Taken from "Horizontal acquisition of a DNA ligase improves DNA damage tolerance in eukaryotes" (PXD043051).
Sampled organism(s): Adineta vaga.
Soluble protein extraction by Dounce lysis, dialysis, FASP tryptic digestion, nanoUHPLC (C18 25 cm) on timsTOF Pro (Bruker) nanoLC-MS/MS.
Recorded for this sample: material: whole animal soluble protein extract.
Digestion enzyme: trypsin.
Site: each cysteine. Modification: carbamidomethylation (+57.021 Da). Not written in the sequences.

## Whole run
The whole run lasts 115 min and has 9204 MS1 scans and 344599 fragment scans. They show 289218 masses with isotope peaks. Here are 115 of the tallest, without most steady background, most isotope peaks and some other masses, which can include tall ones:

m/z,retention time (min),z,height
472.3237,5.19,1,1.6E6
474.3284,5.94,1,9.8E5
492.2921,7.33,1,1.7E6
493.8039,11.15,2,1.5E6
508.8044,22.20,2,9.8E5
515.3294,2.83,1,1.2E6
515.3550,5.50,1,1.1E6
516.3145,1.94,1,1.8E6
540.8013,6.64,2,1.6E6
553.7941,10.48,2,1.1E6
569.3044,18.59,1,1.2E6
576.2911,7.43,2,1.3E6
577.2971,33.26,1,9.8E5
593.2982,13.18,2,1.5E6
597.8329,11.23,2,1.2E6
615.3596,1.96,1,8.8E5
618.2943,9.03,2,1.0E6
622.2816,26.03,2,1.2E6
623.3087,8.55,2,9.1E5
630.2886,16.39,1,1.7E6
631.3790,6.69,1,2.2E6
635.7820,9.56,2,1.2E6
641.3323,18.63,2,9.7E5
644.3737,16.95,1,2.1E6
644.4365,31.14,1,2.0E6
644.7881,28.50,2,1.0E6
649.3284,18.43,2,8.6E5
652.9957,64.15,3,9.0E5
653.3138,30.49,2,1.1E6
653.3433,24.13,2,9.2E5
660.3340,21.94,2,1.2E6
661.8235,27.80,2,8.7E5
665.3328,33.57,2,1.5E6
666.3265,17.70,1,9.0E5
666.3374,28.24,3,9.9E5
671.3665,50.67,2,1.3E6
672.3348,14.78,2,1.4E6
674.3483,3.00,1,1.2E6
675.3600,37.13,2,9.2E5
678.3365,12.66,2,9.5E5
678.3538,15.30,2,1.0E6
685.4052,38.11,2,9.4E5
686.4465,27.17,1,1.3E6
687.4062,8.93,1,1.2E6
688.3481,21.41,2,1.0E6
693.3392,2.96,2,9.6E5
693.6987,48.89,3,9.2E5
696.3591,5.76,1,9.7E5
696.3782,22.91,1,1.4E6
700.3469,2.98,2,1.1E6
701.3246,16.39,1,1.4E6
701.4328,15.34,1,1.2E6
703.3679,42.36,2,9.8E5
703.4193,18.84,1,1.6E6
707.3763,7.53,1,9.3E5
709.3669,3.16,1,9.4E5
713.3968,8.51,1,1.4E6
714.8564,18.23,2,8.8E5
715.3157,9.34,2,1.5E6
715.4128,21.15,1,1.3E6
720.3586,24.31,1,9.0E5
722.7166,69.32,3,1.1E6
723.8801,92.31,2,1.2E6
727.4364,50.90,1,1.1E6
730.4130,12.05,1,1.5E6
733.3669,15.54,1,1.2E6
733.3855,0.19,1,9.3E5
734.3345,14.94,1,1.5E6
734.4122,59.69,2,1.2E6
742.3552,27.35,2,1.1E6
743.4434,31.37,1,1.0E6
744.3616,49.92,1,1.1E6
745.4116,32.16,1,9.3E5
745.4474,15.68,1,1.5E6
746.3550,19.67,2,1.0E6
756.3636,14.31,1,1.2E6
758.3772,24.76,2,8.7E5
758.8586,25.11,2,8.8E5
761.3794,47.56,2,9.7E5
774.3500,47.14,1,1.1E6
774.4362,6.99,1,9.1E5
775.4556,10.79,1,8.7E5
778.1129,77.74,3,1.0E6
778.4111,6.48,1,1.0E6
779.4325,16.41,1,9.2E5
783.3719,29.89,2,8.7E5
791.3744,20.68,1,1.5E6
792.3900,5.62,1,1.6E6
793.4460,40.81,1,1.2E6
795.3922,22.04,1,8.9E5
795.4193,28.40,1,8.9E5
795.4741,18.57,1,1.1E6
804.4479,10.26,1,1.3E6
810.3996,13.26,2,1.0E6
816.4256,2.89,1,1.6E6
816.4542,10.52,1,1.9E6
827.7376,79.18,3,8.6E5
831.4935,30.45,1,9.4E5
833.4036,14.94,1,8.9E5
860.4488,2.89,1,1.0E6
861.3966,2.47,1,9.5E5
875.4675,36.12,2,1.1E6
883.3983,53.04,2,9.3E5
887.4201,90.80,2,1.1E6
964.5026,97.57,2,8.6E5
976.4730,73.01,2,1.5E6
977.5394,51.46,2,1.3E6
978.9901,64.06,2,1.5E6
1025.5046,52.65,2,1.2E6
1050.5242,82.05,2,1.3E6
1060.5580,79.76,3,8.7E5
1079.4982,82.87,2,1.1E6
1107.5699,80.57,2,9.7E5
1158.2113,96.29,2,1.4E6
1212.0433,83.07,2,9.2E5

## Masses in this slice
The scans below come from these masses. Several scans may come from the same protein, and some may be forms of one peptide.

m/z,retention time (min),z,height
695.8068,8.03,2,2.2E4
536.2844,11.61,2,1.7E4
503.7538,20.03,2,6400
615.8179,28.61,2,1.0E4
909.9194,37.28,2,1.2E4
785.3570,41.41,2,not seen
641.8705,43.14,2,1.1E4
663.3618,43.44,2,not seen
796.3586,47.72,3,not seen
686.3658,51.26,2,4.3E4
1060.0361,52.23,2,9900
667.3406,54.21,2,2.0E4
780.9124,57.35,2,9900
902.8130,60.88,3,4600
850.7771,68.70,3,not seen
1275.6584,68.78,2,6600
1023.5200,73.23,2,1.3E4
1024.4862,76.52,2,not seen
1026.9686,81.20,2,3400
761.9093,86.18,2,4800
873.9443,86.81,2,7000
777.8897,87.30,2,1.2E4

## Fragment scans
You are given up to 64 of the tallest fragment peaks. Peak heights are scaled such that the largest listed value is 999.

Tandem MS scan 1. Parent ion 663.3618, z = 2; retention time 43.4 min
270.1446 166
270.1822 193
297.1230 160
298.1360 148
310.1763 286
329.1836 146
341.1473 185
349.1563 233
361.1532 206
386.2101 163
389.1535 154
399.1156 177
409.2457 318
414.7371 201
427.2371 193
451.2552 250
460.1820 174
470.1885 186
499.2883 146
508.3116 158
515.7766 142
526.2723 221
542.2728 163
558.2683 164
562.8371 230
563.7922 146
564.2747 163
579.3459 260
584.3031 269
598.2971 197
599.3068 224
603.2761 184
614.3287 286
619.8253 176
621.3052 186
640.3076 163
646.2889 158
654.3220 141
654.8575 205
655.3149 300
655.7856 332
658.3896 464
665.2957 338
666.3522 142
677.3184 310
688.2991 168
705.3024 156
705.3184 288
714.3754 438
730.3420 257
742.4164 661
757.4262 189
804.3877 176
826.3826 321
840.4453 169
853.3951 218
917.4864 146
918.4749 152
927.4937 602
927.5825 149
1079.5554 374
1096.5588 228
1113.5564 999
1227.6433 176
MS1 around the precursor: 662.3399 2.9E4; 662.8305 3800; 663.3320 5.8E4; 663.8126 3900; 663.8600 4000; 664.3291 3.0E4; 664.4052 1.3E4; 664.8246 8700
Candidates, best first:
- VLGEGQYAVVYK (confidence 99%)
Marked peaks:
270.18  b3
310.18  y2
409.25  y3
508.31  y4
579.35  y5
584.30  b6
654.86  precursor-NH3^2
730.34  b7-NH3
742.42  y6
917.49  b9
927.49  y8
1113.56  y10

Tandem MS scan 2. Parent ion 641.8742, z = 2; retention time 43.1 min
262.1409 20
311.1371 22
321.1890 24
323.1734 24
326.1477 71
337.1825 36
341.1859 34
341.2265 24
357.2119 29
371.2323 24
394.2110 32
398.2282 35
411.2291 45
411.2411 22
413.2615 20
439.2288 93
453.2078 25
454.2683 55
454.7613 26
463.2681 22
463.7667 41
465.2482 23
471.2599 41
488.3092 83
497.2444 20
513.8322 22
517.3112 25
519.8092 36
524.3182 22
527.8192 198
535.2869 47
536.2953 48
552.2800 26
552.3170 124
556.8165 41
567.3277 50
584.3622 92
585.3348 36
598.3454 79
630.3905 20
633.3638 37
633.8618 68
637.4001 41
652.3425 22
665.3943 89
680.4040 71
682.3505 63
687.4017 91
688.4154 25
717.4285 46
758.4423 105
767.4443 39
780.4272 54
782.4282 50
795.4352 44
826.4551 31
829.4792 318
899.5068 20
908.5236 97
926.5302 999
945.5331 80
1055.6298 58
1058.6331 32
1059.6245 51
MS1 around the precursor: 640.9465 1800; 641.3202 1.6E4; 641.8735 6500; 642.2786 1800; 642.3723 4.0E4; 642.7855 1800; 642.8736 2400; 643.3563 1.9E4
Candidates, best first:
- DLKPNNLLIDK (confidence 99%)
Marked peaks:
262.14  y2
326.15  int(PNN)
357.21  b3
398.23  b7^2
439.23  int(PNNL)
454.27  b4
454.76  b8^2
463.77  y8^2
488.31  y4
527.82  y9^2
552.32  int(PNNLL)
584.36  y10^2
633.36  precursor-NH3^2
682.35  b6
767.44  a7
795.44  b7
829.48  y7
908.52  b8
926.53  y8

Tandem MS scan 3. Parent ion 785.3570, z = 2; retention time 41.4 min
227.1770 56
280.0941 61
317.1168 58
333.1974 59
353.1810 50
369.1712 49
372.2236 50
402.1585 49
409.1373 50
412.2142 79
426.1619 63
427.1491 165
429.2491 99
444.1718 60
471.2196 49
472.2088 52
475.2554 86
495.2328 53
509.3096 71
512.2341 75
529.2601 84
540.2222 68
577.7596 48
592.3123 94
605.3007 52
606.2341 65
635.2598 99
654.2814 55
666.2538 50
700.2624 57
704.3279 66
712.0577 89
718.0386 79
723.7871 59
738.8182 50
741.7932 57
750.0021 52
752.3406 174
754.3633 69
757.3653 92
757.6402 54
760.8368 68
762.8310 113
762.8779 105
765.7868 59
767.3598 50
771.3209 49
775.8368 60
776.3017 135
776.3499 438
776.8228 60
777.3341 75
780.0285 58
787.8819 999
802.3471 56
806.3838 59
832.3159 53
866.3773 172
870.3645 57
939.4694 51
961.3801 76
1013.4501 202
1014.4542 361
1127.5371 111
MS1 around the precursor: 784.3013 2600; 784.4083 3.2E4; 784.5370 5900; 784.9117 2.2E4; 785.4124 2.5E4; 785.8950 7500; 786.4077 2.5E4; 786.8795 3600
Candidates, best first:
- QGEEIFNCYGPQK (confidence 99%)
Marked peaks:
372.22  y3
412.21  y4-NH3
426.16  b4-H2O
427.15  b4-NH3
429.25  y4
444.17  b4
540.22  b5-NH3
592.31  y5
704.33  b6
752.34  y6
776.35  precursor-H2O^2
866.38  y7
961.38  b8-NH3
1013.45  y8

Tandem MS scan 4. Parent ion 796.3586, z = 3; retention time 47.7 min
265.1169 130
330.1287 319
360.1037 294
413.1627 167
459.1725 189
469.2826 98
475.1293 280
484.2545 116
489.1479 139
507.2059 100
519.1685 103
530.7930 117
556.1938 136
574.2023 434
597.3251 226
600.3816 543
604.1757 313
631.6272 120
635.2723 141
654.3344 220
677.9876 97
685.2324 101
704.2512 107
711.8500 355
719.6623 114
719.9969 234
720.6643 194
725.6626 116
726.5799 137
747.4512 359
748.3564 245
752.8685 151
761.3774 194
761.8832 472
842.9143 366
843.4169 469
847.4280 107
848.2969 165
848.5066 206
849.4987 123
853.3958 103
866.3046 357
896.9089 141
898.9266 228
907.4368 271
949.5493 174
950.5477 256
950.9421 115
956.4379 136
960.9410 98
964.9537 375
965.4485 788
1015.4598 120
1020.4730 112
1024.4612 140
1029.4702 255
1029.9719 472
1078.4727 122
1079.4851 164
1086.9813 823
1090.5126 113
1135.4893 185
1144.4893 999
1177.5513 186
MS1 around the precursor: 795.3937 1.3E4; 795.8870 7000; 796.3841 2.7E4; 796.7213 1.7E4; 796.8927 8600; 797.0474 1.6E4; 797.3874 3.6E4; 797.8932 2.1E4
Candidates, best first: no reliable match

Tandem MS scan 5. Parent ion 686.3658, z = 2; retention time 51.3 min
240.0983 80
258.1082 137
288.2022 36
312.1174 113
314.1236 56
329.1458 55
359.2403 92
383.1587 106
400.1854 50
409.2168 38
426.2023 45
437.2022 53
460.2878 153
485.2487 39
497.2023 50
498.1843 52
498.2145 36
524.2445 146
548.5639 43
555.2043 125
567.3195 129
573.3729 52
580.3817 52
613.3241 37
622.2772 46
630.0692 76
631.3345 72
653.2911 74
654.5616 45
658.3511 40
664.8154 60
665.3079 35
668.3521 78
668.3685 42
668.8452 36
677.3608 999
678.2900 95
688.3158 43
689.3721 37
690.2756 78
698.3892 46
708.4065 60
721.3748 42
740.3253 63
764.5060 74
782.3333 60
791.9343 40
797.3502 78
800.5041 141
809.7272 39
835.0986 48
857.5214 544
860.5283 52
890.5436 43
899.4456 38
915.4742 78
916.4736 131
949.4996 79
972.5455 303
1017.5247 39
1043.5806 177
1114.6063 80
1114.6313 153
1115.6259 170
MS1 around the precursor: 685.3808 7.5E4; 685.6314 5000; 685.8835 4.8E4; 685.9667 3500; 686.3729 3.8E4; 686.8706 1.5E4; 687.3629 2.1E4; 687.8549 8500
Candidates, best first:
- QEAADGINLTALR (confidence 99%)
Marked peaks:
240.10  b2-H2O
258.11  b2
288.20  y2
312.12  b3-NH3
329.15  b3
359.24  y3
383.16  b4-NH3
400.19  b4
460.29  y4
497.20  b5-H2O
498.18  b5-NH3
555.20  b6-NH3
573.37  y5
613.32  y12-H2O^2
677.36  precursor-H2O^2
782.33  b8-NH3
800.50  y7
857.52  y8
972.55  y9
1043.58  y10
1114.63  y11
1115.63  y11 13C

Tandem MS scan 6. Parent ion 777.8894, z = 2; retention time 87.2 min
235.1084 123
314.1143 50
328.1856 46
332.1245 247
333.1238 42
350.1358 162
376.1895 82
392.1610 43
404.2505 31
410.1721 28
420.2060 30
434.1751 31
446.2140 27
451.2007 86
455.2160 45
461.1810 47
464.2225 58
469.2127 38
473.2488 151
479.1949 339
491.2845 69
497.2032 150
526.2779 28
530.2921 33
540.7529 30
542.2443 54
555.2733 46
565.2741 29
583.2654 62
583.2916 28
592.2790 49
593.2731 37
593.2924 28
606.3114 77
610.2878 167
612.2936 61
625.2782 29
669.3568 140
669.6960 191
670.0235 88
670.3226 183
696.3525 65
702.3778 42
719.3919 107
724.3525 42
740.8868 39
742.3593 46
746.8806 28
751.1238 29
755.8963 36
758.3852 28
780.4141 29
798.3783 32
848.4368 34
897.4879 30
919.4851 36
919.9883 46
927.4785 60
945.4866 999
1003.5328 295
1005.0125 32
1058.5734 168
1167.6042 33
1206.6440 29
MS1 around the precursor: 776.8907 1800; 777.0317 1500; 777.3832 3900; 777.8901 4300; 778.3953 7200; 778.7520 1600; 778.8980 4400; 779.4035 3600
Candidates, best first:
- DFSFLPELDSTVGK (confidence 99%)
Marked peaks:
235.11  a2
332.12  b3-H2O
350.14  b3
404.25  y4
455.22  int(PELD)
473.25  y9^2
479.19  b4-H2O
491.28  y5
497.20  b4
542.24  int(PELDS)
592.28  b5-H2O
606.31  y6
610.29  b5
719.39  y7
848.44  y8
927.48  y9-H2O
945.49  y9
1058.57  y10

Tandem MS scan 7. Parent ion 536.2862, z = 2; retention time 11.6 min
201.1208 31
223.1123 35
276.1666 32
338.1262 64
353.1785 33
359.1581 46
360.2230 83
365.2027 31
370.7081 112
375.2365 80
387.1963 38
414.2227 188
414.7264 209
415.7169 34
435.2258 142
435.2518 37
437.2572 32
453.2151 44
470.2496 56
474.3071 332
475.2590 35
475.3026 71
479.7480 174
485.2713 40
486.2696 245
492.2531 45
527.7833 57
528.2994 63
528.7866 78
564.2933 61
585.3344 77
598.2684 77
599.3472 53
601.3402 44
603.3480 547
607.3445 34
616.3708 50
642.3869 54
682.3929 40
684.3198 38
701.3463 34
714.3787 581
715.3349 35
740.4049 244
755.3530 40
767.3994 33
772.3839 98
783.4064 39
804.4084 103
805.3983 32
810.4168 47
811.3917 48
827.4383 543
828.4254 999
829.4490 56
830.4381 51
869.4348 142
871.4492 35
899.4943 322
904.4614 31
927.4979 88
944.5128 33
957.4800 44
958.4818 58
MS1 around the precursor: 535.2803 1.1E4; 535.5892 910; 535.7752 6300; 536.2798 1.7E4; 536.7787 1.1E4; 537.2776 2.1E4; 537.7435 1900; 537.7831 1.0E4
Candidates, best first:
- LMSHEVVTR (confidence 99%)
Marked peaks:
276.17  y2
370.71  y6^2
375.24  y3
414.22  y7^2
474.31  y4
479.75  y8^2
585.33  y5-H2O
598.27  b5
603.35  y5
740.40  y6
810.42  y7-NH3
827.44  y7
958.48  y8

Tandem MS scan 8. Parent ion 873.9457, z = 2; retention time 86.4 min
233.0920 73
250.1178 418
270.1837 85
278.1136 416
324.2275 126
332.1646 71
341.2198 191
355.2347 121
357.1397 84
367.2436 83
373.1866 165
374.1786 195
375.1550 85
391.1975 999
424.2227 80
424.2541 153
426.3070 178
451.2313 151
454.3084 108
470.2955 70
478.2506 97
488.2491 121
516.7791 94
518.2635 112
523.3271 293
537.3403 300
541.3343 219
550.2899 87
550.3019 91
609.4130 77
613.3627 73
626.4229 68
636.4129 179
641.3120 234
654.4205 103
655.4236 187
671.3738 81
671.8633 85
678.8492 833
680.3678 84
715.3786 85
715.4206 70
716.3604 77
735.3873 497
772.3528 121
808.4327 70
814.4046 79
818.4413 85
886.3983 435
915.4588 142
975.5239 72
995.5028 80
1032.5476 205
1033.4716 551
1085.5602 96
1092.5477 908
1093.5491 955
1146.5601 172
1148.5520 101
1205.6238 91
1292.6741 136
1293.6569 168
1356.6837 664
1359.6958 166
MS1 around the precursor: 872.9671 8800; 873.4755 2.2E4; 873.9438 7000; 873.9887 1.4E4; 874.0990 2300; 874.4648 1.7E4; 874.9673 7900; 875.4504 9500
Candidates, best first:
- NYLPLLFNMYTSE(me)K (confidence 85%)
Marked peaks:
250.12  a2
278.11  b2
324.23  int(LPL)
373.19  b3-H2O
391.20  b3
478.25  y4
488.25  b4
641.31  y5
678.85  y11^2
735.39  y12^2
772.35  y6
886.40  y7
975.52  b8
1033.47  y8
1146.56  y9
1356.68  y11

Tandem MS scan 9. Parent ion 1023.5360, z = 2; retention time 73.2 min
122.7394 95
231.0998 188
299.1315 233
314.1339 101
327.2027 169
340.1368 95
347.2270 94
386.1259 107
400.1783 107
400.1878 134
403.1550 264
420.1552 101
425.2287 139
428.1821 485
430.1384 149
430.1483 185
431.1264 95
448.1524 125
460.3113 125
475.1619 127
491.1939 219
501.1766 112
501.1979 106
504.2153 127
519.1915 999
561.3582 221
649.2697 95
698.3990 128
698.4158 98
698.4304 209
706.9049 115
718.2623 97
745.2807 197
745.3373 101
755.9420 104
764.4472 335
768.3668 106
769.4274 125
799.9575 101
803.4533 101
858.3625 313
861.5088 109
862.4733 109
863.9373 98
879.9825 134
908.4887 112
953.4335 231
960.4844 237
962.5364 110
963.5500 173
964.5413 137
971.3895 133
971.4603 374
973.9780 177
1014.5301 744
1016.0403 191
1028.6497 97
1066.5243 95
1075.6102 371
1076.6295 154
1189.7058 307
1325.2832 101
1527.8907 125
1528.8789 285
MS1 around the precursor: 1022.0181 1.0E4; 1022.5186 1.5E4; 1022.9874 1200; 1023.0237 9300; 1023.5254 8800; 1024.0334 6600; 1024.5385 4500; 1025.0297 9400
Candidates, best first:
- ETGCAPEILLTYHTILSK (confidence 99%)
Marked peaks:
231.10  b2
347.23  y3
420.16  a4
430.14  b4-H2O
448.15  b4
460.31  y4
491.19  a5
501.18  b5-H2O
519.19  b5
561.36  y5
698.42  y6
706.90  y12-H2O^2
745.28  b7
755.94  y13-NH3^2
764.45  y13^2
799.96  y14^2
858.36  b8
879.98  y15^2
908.49  y16^2
953.43  b9-H2O
962.54  y8
971.46  b9
1014.53  precursor-H2O^2
1066.52  b10-H2O
1075.61  y9
1527.89  y13

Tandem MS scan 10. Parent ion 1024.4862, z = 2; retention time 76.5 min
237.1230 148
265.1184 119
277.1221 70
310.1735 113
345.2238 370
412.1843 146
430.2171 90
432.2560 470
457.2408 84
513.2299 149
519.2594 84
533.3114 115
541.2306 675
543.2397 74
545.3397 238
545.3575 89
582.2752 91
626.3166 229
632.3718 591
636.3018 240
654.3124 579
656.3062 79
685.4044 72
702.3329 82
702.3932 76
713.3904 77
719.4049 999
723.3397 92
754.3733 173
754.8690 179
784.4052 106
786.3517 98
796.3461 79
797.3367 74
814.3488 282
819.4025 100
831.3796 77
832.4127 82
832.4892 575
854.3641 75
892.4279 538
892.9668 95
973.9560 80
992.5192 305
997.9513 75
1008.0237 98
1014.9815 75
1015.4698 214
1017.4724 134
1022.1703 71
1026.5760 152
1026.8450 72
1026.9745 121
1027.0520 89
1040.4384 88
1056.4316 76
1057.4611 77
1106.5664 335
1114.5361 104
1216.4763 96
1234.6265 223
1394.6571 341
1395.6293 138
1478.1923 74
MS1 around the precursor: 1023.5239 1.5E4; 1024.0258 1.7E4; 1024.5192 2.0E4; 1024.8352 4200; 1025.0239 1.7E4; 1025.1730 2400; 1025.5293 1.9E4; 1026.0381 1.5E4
Candidates, best first:
- TYFELCQNCLSSLSGLR (confidence 99%)
Marked peaks:
237.12  a2
265.12  b2
345.22  y3
412.18  b3
432.26  y4
541.23  b4
545.34  y5
626.32  a5
632.37  y6
636.30  b5-H2O
654.31  b5
719.40  y7
754.37  y13^2
754.87  y13^2 13C
786.35  a6
814.35  b6
832.49  y8
892.43  y15^2
973.96  y16^2
992.52  y9
1015.47  precursor-H2O^2
1056.43  b8
1106.57  y10
1216.48  b9
1234.63  y11
1394.66  y12

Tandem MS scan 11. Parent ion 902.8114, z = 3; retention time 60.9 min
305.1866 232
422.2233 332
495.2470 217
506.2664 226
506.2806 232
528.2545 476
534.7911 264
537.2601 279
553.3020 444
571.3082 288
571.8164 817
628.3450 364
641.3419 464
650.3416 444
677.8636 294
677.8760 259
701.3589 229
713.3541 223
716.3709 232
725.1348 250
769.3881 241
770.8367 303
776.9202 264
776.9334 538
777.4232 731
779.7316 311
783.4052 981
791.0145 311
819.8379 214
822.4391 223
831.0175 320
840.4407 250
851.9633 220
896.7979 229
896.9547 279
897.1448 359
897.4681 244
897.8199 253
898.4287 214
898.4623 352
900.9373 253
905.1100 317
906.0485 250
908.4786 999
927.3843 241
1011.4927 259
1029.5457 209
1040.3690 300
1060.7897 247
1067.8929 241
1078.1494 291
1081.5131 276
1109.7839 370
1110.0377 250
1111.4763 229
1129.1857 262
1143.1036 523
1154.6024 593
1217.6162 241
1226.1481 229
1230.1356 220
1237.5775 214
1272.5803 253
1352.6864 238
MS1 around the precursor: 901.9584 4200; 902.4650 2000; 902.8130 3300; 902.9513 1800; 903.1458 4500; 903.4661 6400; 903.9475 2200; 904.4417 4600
Candidates, best first:
- RGQDAIQQLGSPTNVHLLQLDTSSK (confidence 90%)
Marked peaks:
422.22  y4
528.25  b5
537.26  y5
571.31  y10^2
641.34  b6
650.34  y6
677.88  y12^2
769.39  b7
776.92  y14^2
783.41  b15^2
840.44  y16-NH3^2
896.80  precursor-H2O^3
897.14  precursor-NH3^3
897.47  b8
908.48  b17^2
1143.10  b21^2
1154.60  b11
1352.69  b13

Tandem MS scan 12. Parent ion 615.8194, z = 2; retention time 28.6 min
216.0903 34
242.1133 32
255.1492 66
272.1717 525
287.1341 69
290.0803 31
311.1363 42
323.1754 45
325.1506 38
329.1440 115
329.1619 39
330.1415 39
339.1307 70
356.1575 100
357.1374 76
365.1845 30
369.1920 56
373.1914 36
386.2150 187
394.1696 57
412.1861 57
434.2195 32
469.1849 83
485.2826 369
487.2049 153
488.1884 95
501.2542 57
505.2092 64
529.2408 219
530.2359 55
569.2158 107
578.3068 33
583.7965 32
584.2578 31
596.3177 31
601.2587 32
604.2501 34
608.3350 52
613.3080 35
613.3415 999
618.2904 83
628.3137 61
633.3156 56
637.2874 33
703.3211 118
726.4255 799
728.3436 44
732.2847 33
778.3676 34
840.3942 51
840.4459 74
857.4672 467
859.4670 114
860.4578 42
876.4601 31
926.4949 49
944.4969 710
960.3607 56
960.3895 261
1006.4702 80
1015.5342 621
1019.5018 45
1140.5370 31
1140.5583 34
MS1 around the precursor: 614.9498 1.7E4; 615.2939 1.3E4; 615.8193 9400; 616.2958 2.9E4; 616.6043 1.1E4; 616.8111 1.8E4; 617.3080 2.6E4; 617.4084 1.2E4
Candidates, best first:
- TNASMIQVNPR (confidence 99%)
Marked peaks:
272.17  y2
287.13  b3
356.16  b4-H2O
357.14  b4-NH3
369.19  y3-NH3
373.19  int(MIQ)
386.22  y3
485.28  y4
505.21  b5
596.32  y5-NH3
601.26  b6-NH3
613.34  y5
618.29  b6
726.43  y6
728.34  b7-H2O
840.45  y7-NH3
857.47  y7
926.49  y8-H2O
944.50  y8
1015.53  y9

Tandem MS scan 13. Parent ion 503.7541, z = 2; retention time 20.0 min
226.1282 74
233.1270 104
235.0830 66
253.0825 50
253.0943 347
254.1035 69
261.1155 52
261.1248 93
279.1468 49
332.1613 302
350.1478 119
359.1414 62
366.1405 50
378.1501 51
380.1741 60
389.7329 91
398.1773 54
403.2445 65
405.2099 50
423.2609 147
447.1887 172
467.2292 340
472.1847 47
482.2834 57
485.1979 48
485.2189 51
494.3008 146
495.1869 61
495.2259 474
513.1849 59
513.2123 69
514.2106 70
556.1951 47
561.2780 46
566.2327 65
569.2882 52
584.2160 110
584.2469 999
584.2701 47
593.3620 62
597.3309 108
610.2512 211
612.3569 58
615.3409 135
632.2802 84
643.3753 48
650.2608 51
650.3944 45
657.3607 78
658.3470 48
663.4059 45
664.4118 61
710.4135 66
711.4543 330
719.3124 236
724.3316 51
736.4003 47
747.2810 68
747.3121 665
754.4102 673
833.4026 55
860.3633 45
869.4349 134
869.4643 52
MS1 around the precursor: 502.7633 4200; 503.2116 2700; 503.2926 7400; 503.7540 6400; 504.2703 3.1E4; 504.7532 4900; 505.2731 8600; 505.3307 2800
Candidates, best first:
- HDPYAYIK (confidence 99%)
Marked peaks:
233.13  int(PY-CO)
235.08  b2-H2O
253.09  b2
261.12  int(PY)
332.16  int(PYA)
350.15  b3
423.26  y3
447.19  int(DPYA)
485.22  a4
494.30  y4
495.23  int(PYAY)
513.21  b4
566.23  b5-H2O
584.25  b5
657.36  y5
719.31  a6
747.31  b6
754.41  y6
869.43  y7

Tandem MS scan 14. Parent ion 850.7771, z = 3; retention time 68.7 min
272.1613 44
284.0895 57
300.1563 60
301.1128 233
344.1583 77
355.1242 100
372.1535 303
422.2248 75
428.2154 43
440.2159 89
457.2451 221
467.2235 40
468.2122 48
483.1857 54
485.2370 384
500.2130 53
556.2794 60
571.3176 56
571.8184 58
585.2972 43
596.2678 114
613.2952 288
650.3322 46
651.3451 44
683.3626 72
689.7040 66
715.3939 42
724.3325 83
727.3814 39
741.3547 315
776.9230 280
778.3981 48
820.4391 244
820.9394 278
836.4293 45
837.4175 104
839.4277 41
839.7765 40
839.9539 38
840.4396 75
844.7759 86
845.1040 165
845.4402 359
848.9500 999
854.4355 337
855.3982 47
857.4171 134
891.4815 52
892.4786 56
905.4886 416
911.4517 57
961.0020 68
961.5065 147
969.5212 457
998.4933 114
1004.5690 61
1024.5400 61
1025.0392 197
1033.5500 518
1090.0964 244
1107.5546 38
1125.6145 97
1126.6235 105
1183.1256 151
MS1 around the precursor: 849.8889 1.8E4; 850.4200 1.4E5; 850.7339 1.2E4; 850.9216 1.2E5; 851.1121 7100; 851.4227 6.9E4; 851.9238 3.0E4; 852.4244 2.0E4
Relative to scan 11, the neutral mass is about 156.10 Da lighter. Recurring here: that scan's y4, y6, y10^2 and y14^2. Moved by the same mass: that scan's b5 to 372.15 (b4 here), b6 to 485.24 (b5 here), b7 to 613.30 (b6 here), b8 to 741.35 (b7 here), b11 to 998.49 (b10 here).
Candidates, best first:
- GQDAIQQLGSPTNVHLLQLDTSSK (confidence 99%)
Marked peaks:
284.09  b3-NH3
300.16  int(DAI)
301.11  b3
344.16  a4
355.12  b4-NH3
372.15  b4
422.22  y4
428.22  int(QDAI)
457.25  a5
467.22  b5-H2O
468.21  b5-NH3
485.24  b5
571.32  y10^2
571.82  y10^2 13C
585.30  a6
596.27  b6-NH3
613.30  b6
650.33  y6
724.33  b7-NH3
741.35  b7
776.92  y14^2
778.40  y7
820.44  y15^2
820.94  y15^2 13C
836.43  b8-H2O
837.42  b8-NH3
839.95  y16-H2O^2
840.44  y16-NH3^2
844.78  precursor-H2O^3
845.10  precursor-NH3^3
845.44  precursor-NH3^3 13C
848.95  y16^2
854.44  b8
891.48  y8
892.48  y8 13C
905.49  y17^2
911.45  b9
961.00  y18-NH3^2
961.51  y18-NH3^2 13C
969.52  y18^2
998.49  b10
1004.57  y9
1024.54  y19-H2O^2
1025.04  y19-NH3^2
1033.55  y19^2
1090.10  y20^2
1125.61  y21^2
1183.13  y22^2

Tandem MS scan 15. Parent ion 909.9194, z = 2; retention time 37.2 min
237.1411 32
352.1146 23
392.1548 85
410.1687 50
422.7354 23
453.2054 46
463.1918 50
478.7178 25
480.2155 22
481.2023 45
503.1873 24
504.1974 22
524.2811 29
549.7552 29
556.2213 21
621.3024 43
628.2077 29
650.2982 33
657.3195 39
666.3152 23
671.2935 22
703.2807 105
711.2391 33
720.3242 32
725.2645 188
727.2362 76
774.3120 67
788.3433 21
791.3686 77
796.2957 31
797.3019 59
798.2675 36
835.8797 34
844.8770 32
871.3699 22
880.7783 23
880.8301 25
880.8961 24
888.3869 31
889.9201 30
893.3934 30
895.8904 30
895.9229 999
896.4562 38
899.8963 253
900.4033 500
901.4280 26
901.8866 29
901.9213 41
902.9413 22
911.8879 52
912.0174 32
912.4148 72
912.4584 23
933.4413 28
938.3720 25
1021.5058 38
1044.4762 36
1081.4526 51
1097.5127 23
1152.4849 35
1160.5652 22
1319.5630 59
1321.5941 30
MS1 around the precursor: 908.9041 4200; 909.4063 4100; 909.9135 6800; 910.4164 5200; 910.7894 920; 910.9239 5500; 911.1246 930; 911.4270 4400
Candidates, best first: no confident match

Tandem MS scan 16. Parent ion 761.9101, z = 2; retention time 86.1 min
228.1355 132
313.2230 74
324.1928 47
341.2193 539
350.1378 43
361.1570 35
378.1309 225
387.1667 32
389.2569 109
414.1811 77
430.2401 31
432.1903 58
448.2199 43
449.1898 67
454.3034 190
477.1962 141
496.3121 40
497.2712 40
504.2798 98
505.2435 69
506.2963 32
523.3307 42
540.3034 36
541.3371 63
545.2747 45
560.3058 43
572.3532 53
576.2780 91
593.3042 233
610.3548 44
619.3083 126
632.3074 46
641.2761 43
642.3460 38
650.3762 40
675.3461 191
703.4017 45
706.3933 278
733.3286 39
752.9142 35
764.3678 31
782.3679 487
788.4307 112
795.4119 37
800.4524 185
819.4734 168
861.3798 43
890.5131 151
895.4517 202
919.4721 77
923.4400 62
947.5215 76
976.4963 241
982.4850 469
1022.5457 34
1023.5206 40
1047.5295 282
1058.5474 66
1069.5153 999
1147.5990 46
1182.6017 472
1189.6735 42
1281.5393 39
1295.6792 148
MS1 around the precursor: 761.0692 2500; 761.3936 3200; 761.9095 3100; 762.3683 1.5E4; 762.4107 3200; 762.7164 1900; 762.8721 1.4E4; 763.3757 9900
Candidates, best first:
- NLLISSIYDDLTR (confidence 99%)
Marked peaks:
228.14  b2
313.22  a3
324.19  b3-NH3
341.22  b3
389.26  y3
454.30  b4
504.28  y4
523.33  b5-H2O
541.34  b5
610.35  b6-H2O
619.31  y5
752.91  precursor-H2O^2
764.37  y6-H2O
782.37  y6
895.45  y7
982.49  y8
1069.52  y9
1182.60  y10
1295.68  y11

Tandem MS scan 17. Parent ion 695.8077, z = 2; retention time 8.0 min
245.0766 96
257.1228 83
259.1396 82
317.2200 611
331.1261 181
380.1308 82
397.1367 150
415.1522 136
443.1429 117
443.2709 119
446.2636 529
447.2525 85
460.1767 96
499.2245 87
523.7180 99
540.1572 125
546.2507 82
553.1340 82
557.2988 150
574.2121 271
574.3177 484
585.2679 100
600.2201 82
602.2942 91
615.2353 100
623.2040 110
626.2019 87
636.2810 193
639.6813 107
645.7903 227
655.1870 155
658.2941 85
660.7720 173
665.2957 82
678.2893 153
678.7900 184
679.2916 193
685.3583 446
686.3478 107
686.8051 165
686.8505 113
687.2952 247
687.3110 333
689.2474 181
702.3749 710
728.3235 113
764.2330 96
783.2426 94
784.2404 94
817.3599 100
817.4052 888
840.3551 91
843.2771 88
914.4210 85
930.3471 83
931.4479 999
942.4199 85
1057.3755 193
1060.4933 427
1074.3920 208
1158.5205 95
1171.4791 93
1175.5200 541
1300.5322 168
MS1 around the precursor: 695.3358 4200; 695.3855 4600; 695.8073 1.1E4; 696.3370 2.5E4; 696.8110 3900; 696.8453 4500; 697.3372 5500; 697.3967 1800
Candidates, best first:
- TNDENDQQEVAK (confidence 99%)
Marked peaks:
245.08  int(DE)
257.12  int(QQ)
317.22  y3
331.13  b3
443.14  b4-NH3
446.26  y4
557.30  y5-NH3
574.21  b5
574.32  y5
636.28  y11-H2O^2
685.36  y6-NH3
686.81  precursor-H2O^2
687.30  precursor-NH3^2
689.25  b6
702.37  y6
817.41  y7
914.42  y8-NH3
931.45  y8
1057.38  b9-NH3
1060.49  y9
1074.39  b9
1175.52  y10

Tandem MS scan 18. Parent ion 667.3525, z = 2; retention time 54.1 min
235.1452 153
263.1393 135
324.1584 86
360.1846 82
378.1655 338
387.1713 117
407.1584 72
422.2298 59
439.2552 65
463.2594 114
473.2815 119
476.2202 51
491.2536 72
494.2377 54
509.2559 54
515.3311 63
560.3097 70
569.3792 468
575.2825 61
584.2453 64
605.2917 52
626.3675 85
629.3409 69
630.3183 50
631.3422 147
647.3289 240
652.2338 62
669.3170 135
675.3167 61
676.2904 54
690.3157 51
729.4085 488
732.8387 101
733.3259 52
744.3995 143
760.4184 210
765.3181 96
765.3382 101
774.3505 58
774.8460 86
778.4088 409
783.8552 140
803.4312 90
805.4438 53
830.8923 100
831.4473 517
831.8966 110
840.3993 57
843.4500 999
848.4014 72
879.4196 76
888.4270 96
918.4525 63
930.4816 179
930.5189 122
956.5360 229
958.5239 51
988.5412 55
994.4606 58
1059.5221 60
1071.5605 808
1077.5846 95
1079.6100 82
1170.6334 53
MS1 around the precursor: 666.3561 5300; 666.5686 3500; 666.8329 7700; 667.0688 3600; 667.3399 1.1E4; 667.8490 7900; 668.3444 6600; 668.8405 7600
Candidates, best first:
- YVDINCPLIAR (confidence 99%)
Marked peaks:
235.15  a2
263.14  b2
378.17  b3
422.23  y7^2
463.26  a4
491.25  b4
569.38  y5
605.29  b5
729.41  y6
765.32  b6
843.45  y7
956.54  y8
1071.56  y9
1170.63  y10

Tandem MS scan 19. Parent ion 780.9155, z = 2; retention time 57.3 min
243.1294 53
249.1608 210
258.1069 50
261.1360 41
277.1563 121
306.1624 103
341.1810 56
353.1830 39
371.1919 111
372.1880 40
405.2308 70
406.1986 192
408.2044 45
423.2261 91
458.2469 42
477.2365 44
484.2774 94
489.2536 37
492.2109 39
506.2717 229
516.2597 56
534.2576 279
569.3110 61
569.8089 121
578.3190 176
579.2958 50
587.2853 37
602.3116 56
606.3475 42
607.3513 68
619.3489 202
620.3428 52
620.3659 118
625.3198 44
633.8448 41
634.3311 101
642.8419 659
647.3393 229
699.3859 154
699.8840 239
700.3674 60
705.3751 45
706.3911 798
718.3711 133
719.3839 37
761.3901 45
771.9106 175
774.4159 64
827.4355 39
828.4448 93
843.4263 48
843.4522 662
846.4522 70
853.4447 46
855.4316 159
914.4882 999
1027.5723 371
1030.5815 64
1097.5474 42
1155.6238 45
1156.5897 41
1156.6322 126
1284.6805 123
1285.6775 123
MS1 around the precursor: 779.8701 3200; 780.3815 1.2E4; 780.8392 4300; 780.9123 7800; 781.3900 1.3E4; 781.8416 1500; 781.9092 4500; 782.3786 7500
Candidates, best first: none found

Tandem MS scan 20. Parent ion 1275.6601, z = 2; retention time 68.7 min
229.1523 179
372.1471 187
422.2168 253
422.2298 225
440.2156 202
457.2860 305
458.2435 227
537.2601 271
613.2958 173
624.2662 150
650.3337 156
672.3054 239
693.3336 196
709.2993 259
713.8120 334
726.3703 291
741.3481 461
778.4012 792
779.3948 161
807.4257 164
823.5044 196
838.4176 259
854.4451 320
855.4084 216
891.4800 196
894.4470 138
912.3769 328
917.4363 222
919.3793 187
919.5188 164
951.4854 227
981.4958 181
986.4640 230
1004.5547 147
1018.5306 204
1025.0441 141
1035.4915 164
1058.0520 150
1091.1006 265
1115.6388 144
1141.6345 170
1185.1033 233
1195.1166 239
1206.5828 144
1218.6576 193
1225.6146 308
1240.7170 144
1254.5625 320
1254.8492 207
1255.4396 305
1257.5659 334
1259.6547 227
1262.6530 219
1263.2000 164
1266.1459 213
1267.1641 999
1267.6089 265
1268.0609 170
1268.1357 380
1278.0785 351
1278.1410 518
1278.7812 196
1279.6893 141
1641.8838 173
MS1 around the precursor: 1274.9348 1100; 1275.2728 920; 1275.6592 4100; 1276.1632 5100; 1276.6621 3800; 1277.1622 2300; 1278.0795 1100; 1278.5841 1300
The same neutral mass as scan 14, in a different charge state and at about the same time. The peaks in common include scan 14's b6, b7, b8, y4, y6, y7, y8 and y9.
Candidates, best first:
- GQDAIQQLGSPTNVHLLQLDTSSK (confidence 90%)
Marked peaks:
372.15  b4
422.23  y4
537.26  y5
613.30  b6
650.33  y6
741.35  b7
778.40  y7
854.45  b8
891.48  y8
894.45  b9-NH3
1004.55  y9
1025.04  y19-NH3^2
1141.63  y10
1267.16  precursor-NH3^2

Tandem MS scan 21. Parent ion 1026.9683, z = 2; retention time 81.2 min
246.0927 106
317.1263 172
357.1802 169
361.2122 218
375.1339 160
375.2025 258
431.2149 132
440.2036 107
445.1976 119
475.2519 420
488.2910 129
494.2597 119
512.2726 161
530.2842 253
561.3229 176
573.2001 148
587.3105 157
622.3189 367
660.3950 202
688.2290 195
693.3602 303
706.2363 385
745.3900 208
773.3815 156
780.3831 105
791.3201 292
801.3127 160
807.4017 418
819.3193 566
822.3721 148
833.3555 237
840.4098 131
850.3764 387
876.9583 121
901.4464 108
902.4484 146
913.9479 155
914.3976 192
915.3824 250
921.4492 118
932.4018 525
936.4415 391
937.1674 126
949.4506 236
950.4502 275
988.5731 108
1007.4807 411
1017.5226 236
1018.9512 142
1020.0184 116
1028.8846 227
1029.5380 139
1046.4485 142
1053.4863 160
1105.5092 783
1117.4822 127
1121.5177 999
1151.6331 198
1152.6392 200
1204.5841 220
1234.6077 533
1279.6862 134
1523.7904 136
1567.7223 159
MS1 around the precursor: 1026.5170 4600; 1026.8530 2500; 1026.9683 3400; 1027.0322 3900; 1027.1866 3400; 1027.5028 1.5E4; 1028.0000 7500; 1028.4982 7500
Candidates, best first:
- DQMSEDLINAENAFNDVK (confidence 99%)
Marked peaks:
361.21  y3
375.13  b3
475.25  y4
573.20  b5-H2O
622.32  y5
688.23  b6-H2O
693.36  y6
706.24  b6
791.32  a7
801.31  b7-H2O
807.40  y7
819.32  b7
914.40  b8-H2O
915.38  b8-NH3
932.40  b8
936.44  y8
1007.48  y9
1046.45  b9
1117.48  b10
1121.52  y10
1234.61  y11
Likely interfering peptide: LSTEVGWQYQTVVATLEK (2+, m/z 1026.53): b4 431.21, b5 530.28, y5 561.32, y6 660.40, b7 773.38, b8 901.45, y9 988.57, y10 1151.63, y11 1279.69

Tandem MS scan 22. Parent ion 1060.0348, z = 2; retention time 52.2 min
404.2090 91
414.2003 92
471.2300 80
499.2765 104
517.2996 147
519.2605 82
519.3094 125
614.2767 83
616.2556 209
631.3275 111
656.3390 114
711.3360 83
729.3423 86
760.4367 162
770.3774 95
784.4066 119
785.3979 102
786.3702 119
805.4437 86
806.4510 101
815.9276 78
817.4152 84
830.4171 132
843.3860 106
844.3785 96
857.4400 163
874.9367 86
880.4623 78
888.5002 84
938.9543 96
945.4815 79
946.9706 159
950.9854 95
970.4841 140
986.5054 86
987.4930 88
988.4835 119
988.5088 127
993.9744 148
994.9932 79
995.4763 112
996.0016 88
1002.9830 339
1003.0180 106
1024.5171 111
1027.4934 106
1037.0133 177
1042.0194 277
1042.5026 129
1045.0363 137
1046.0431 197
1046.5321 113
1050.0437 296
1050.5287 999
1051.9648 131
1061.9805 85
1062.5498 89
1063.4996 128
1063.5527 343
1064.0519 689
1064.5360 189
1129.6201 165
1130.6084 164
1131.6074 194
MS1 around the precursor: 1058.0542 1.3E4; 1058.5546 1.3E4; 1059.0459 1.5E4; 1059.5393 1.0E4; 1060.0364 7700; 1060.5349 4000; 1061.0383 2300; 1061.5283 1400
Candidates, best first: no peptide assigned

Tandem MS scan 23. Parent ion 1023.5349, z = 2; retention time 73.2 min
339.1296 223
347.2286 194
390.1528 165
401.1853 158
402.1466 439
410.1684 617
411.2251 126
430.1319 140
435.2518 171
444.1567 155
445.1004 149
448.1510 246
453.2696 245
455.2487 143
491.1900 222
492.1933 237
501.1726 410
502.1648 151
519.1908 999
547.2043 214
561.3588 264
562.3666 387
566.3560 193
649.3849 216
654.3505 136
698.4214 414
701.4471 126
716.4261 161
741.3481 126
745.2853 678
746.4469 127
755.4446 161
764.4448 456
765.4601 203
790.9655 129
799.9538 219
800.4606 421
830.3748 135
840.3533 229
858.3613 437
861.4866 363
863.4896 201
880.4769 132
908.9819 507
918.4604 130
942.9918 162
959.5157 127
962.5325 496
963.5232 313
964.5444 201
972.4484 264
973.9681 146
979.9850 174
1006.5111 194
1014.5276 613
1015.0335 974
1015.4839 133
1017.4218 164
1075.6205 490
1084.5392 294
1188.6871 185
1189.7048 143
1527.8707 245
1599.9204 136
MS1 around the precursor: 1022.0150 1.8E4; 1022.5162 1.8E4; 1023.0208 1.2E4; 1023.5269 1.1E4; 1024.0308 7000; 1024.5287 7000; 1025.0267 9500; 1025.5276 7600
The same precursor as scan 9 and at about the same time. Shared peaks include that scan's y3, y5, y6, y8, y9, y13, y13^2 and y14^2.
Candidates, best first:
- ETGCAPEILLTYHTILSK (confidence 99%)
Marked peaks:
347.23  y3
411.23  int(APEI)
430.13  b4-H2O
448.15  b4
453.27  int(PEIL)
491.19  a5
501.17  b5-H2O
519.19  b5
561.36  y5
566.36  int(PEILL)
698.42  y6
745.29  b7
755.44  y13-H2O^2
764.44  y13^2
790.97  y14-H2O^2
799.95  y14^2
800.46  y14^2 13C
830.37  a8
840.35  b8-H2O
858.36  b8
861.49  y7
962.53  y8
1014.53  precursor-H2O^2
1015.03  precursor-NH3^2
1075.62  y9
1084.54  b10
1188.69  y10
1527.87  y13

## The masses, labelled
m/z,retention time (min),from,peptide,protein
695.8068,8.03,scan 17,TNDENDQQEVAK,RRP12 HEAT domain-containing protein (A0A813Q0F9)
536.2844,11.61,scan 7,LMSHEVVTR,Cyclin-dependent kinase 7 (A0A813PU60)
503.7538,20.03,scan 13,HDPYAYIK,RRP12 HEAT domain-containing protein (A0A813Q0F9)
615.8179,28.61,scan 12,TNASMIQVNPR,RRP12 HEAT domain-containing protein (A0A813Q0F9)
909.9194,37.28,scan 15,not assigned,-
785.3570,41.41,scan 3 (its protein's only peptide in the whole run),QGEEIFNCYGPQK,Protein-lysine N-methyltransferase SMYD4 (A0A813N1Z0) (rests on one peptide)
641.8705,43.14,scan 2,DLKPNNLLIDK,Cyclin-dependent kinase 7 (A0A813PU60)
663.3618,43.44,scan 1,VLGEGQYAVVYK,Cyclin-dependent kinase 7 (A0A813PU60)
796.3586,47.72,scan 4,not assigned,-
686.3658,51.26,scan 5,QEAADGINLTALR,Cyclin-dependent kinase 7 (A0A813PU60)
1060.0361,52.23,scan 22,not assigned,-
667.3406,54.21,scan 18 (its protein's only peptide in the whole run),YVDINCPLIAR,Uncharacterized protein (A0A816BA48) (rests on one peptide)
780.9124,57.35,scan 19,not assigned,-
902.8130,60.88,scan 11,RGQDAIQQLGSPTNVHLLQLDTSSK,Carbonyl reductase (A0A819HKP3)
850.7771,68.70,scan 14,GQDAIQQLGSPTNVHLLQLDTSSK,Carbonyl reductase (A0A819HKP3)
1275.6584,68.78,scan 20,GQDAIQQLGSPTNVHLLQLDTSSK,Carbonyl reductase (A0A819HKP3)
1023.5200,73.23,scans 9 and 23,ETGCAPEILLTYHTILSK,SAM domain-containing protein (A0A816FKX3)
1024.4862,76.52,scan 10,TYFELCQNCLSSLSGLR,a variant or close relative of RRP12 HEAT domain-containing protein (A0A813Q0F9)
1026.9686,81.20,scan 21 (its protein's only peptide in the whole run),DQMSEDLINAENAFNDVK,Transforming acidic coiled-coil-containing protein C-terminal domain-containing protein (A0A816C203) (rests on one peptide)
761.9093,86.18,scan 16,NLLISSIYDDLTR,SAM domain-containing protein (A0A816FKX3)
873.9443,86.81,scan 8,NYLPLLFNMYTSE(me)K,RRP12 HEAT domain-containing protein (A0A813Q0F9)
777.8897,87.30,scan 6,DFSFLPELDSTVGK,RRP12 HEAT domain-containing protein (A0A813Q0F9)

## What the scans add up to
- Scans 1, 2, 5 and 7: 4 peptides of Cyclin-dependent kinase 7 (BJG266_LOCUS11635, A0A813PU60, Adineta steineri). These scans cover residues 13-24, 45-57, 137-147 and 168-176 of its 337 residues.
- Scans 6, 8, 10, 12, 13 and 17: 6 peptides of RRP12 HEAT domain-containing protein (EDS130_LOCUS2703, A0A813Q0F9, Adineta ricciae) or of its close relatives.
- Scans 9, 16 and 23: 2 peptides of SAM domain-containing protein (XAT740_LOCUS57189, A0A816FKX3, Adineta ricciae). These scans cover residues 228-240 and 466-483 of its 619 residues.
- Scans 11, 14 and 20: 2 peptides of Carbonyl reductase (KXQ929_LOCUS2684, A0A819HKP3, Adineta steineri). These scans cover residues 46-70 of its 301 residues.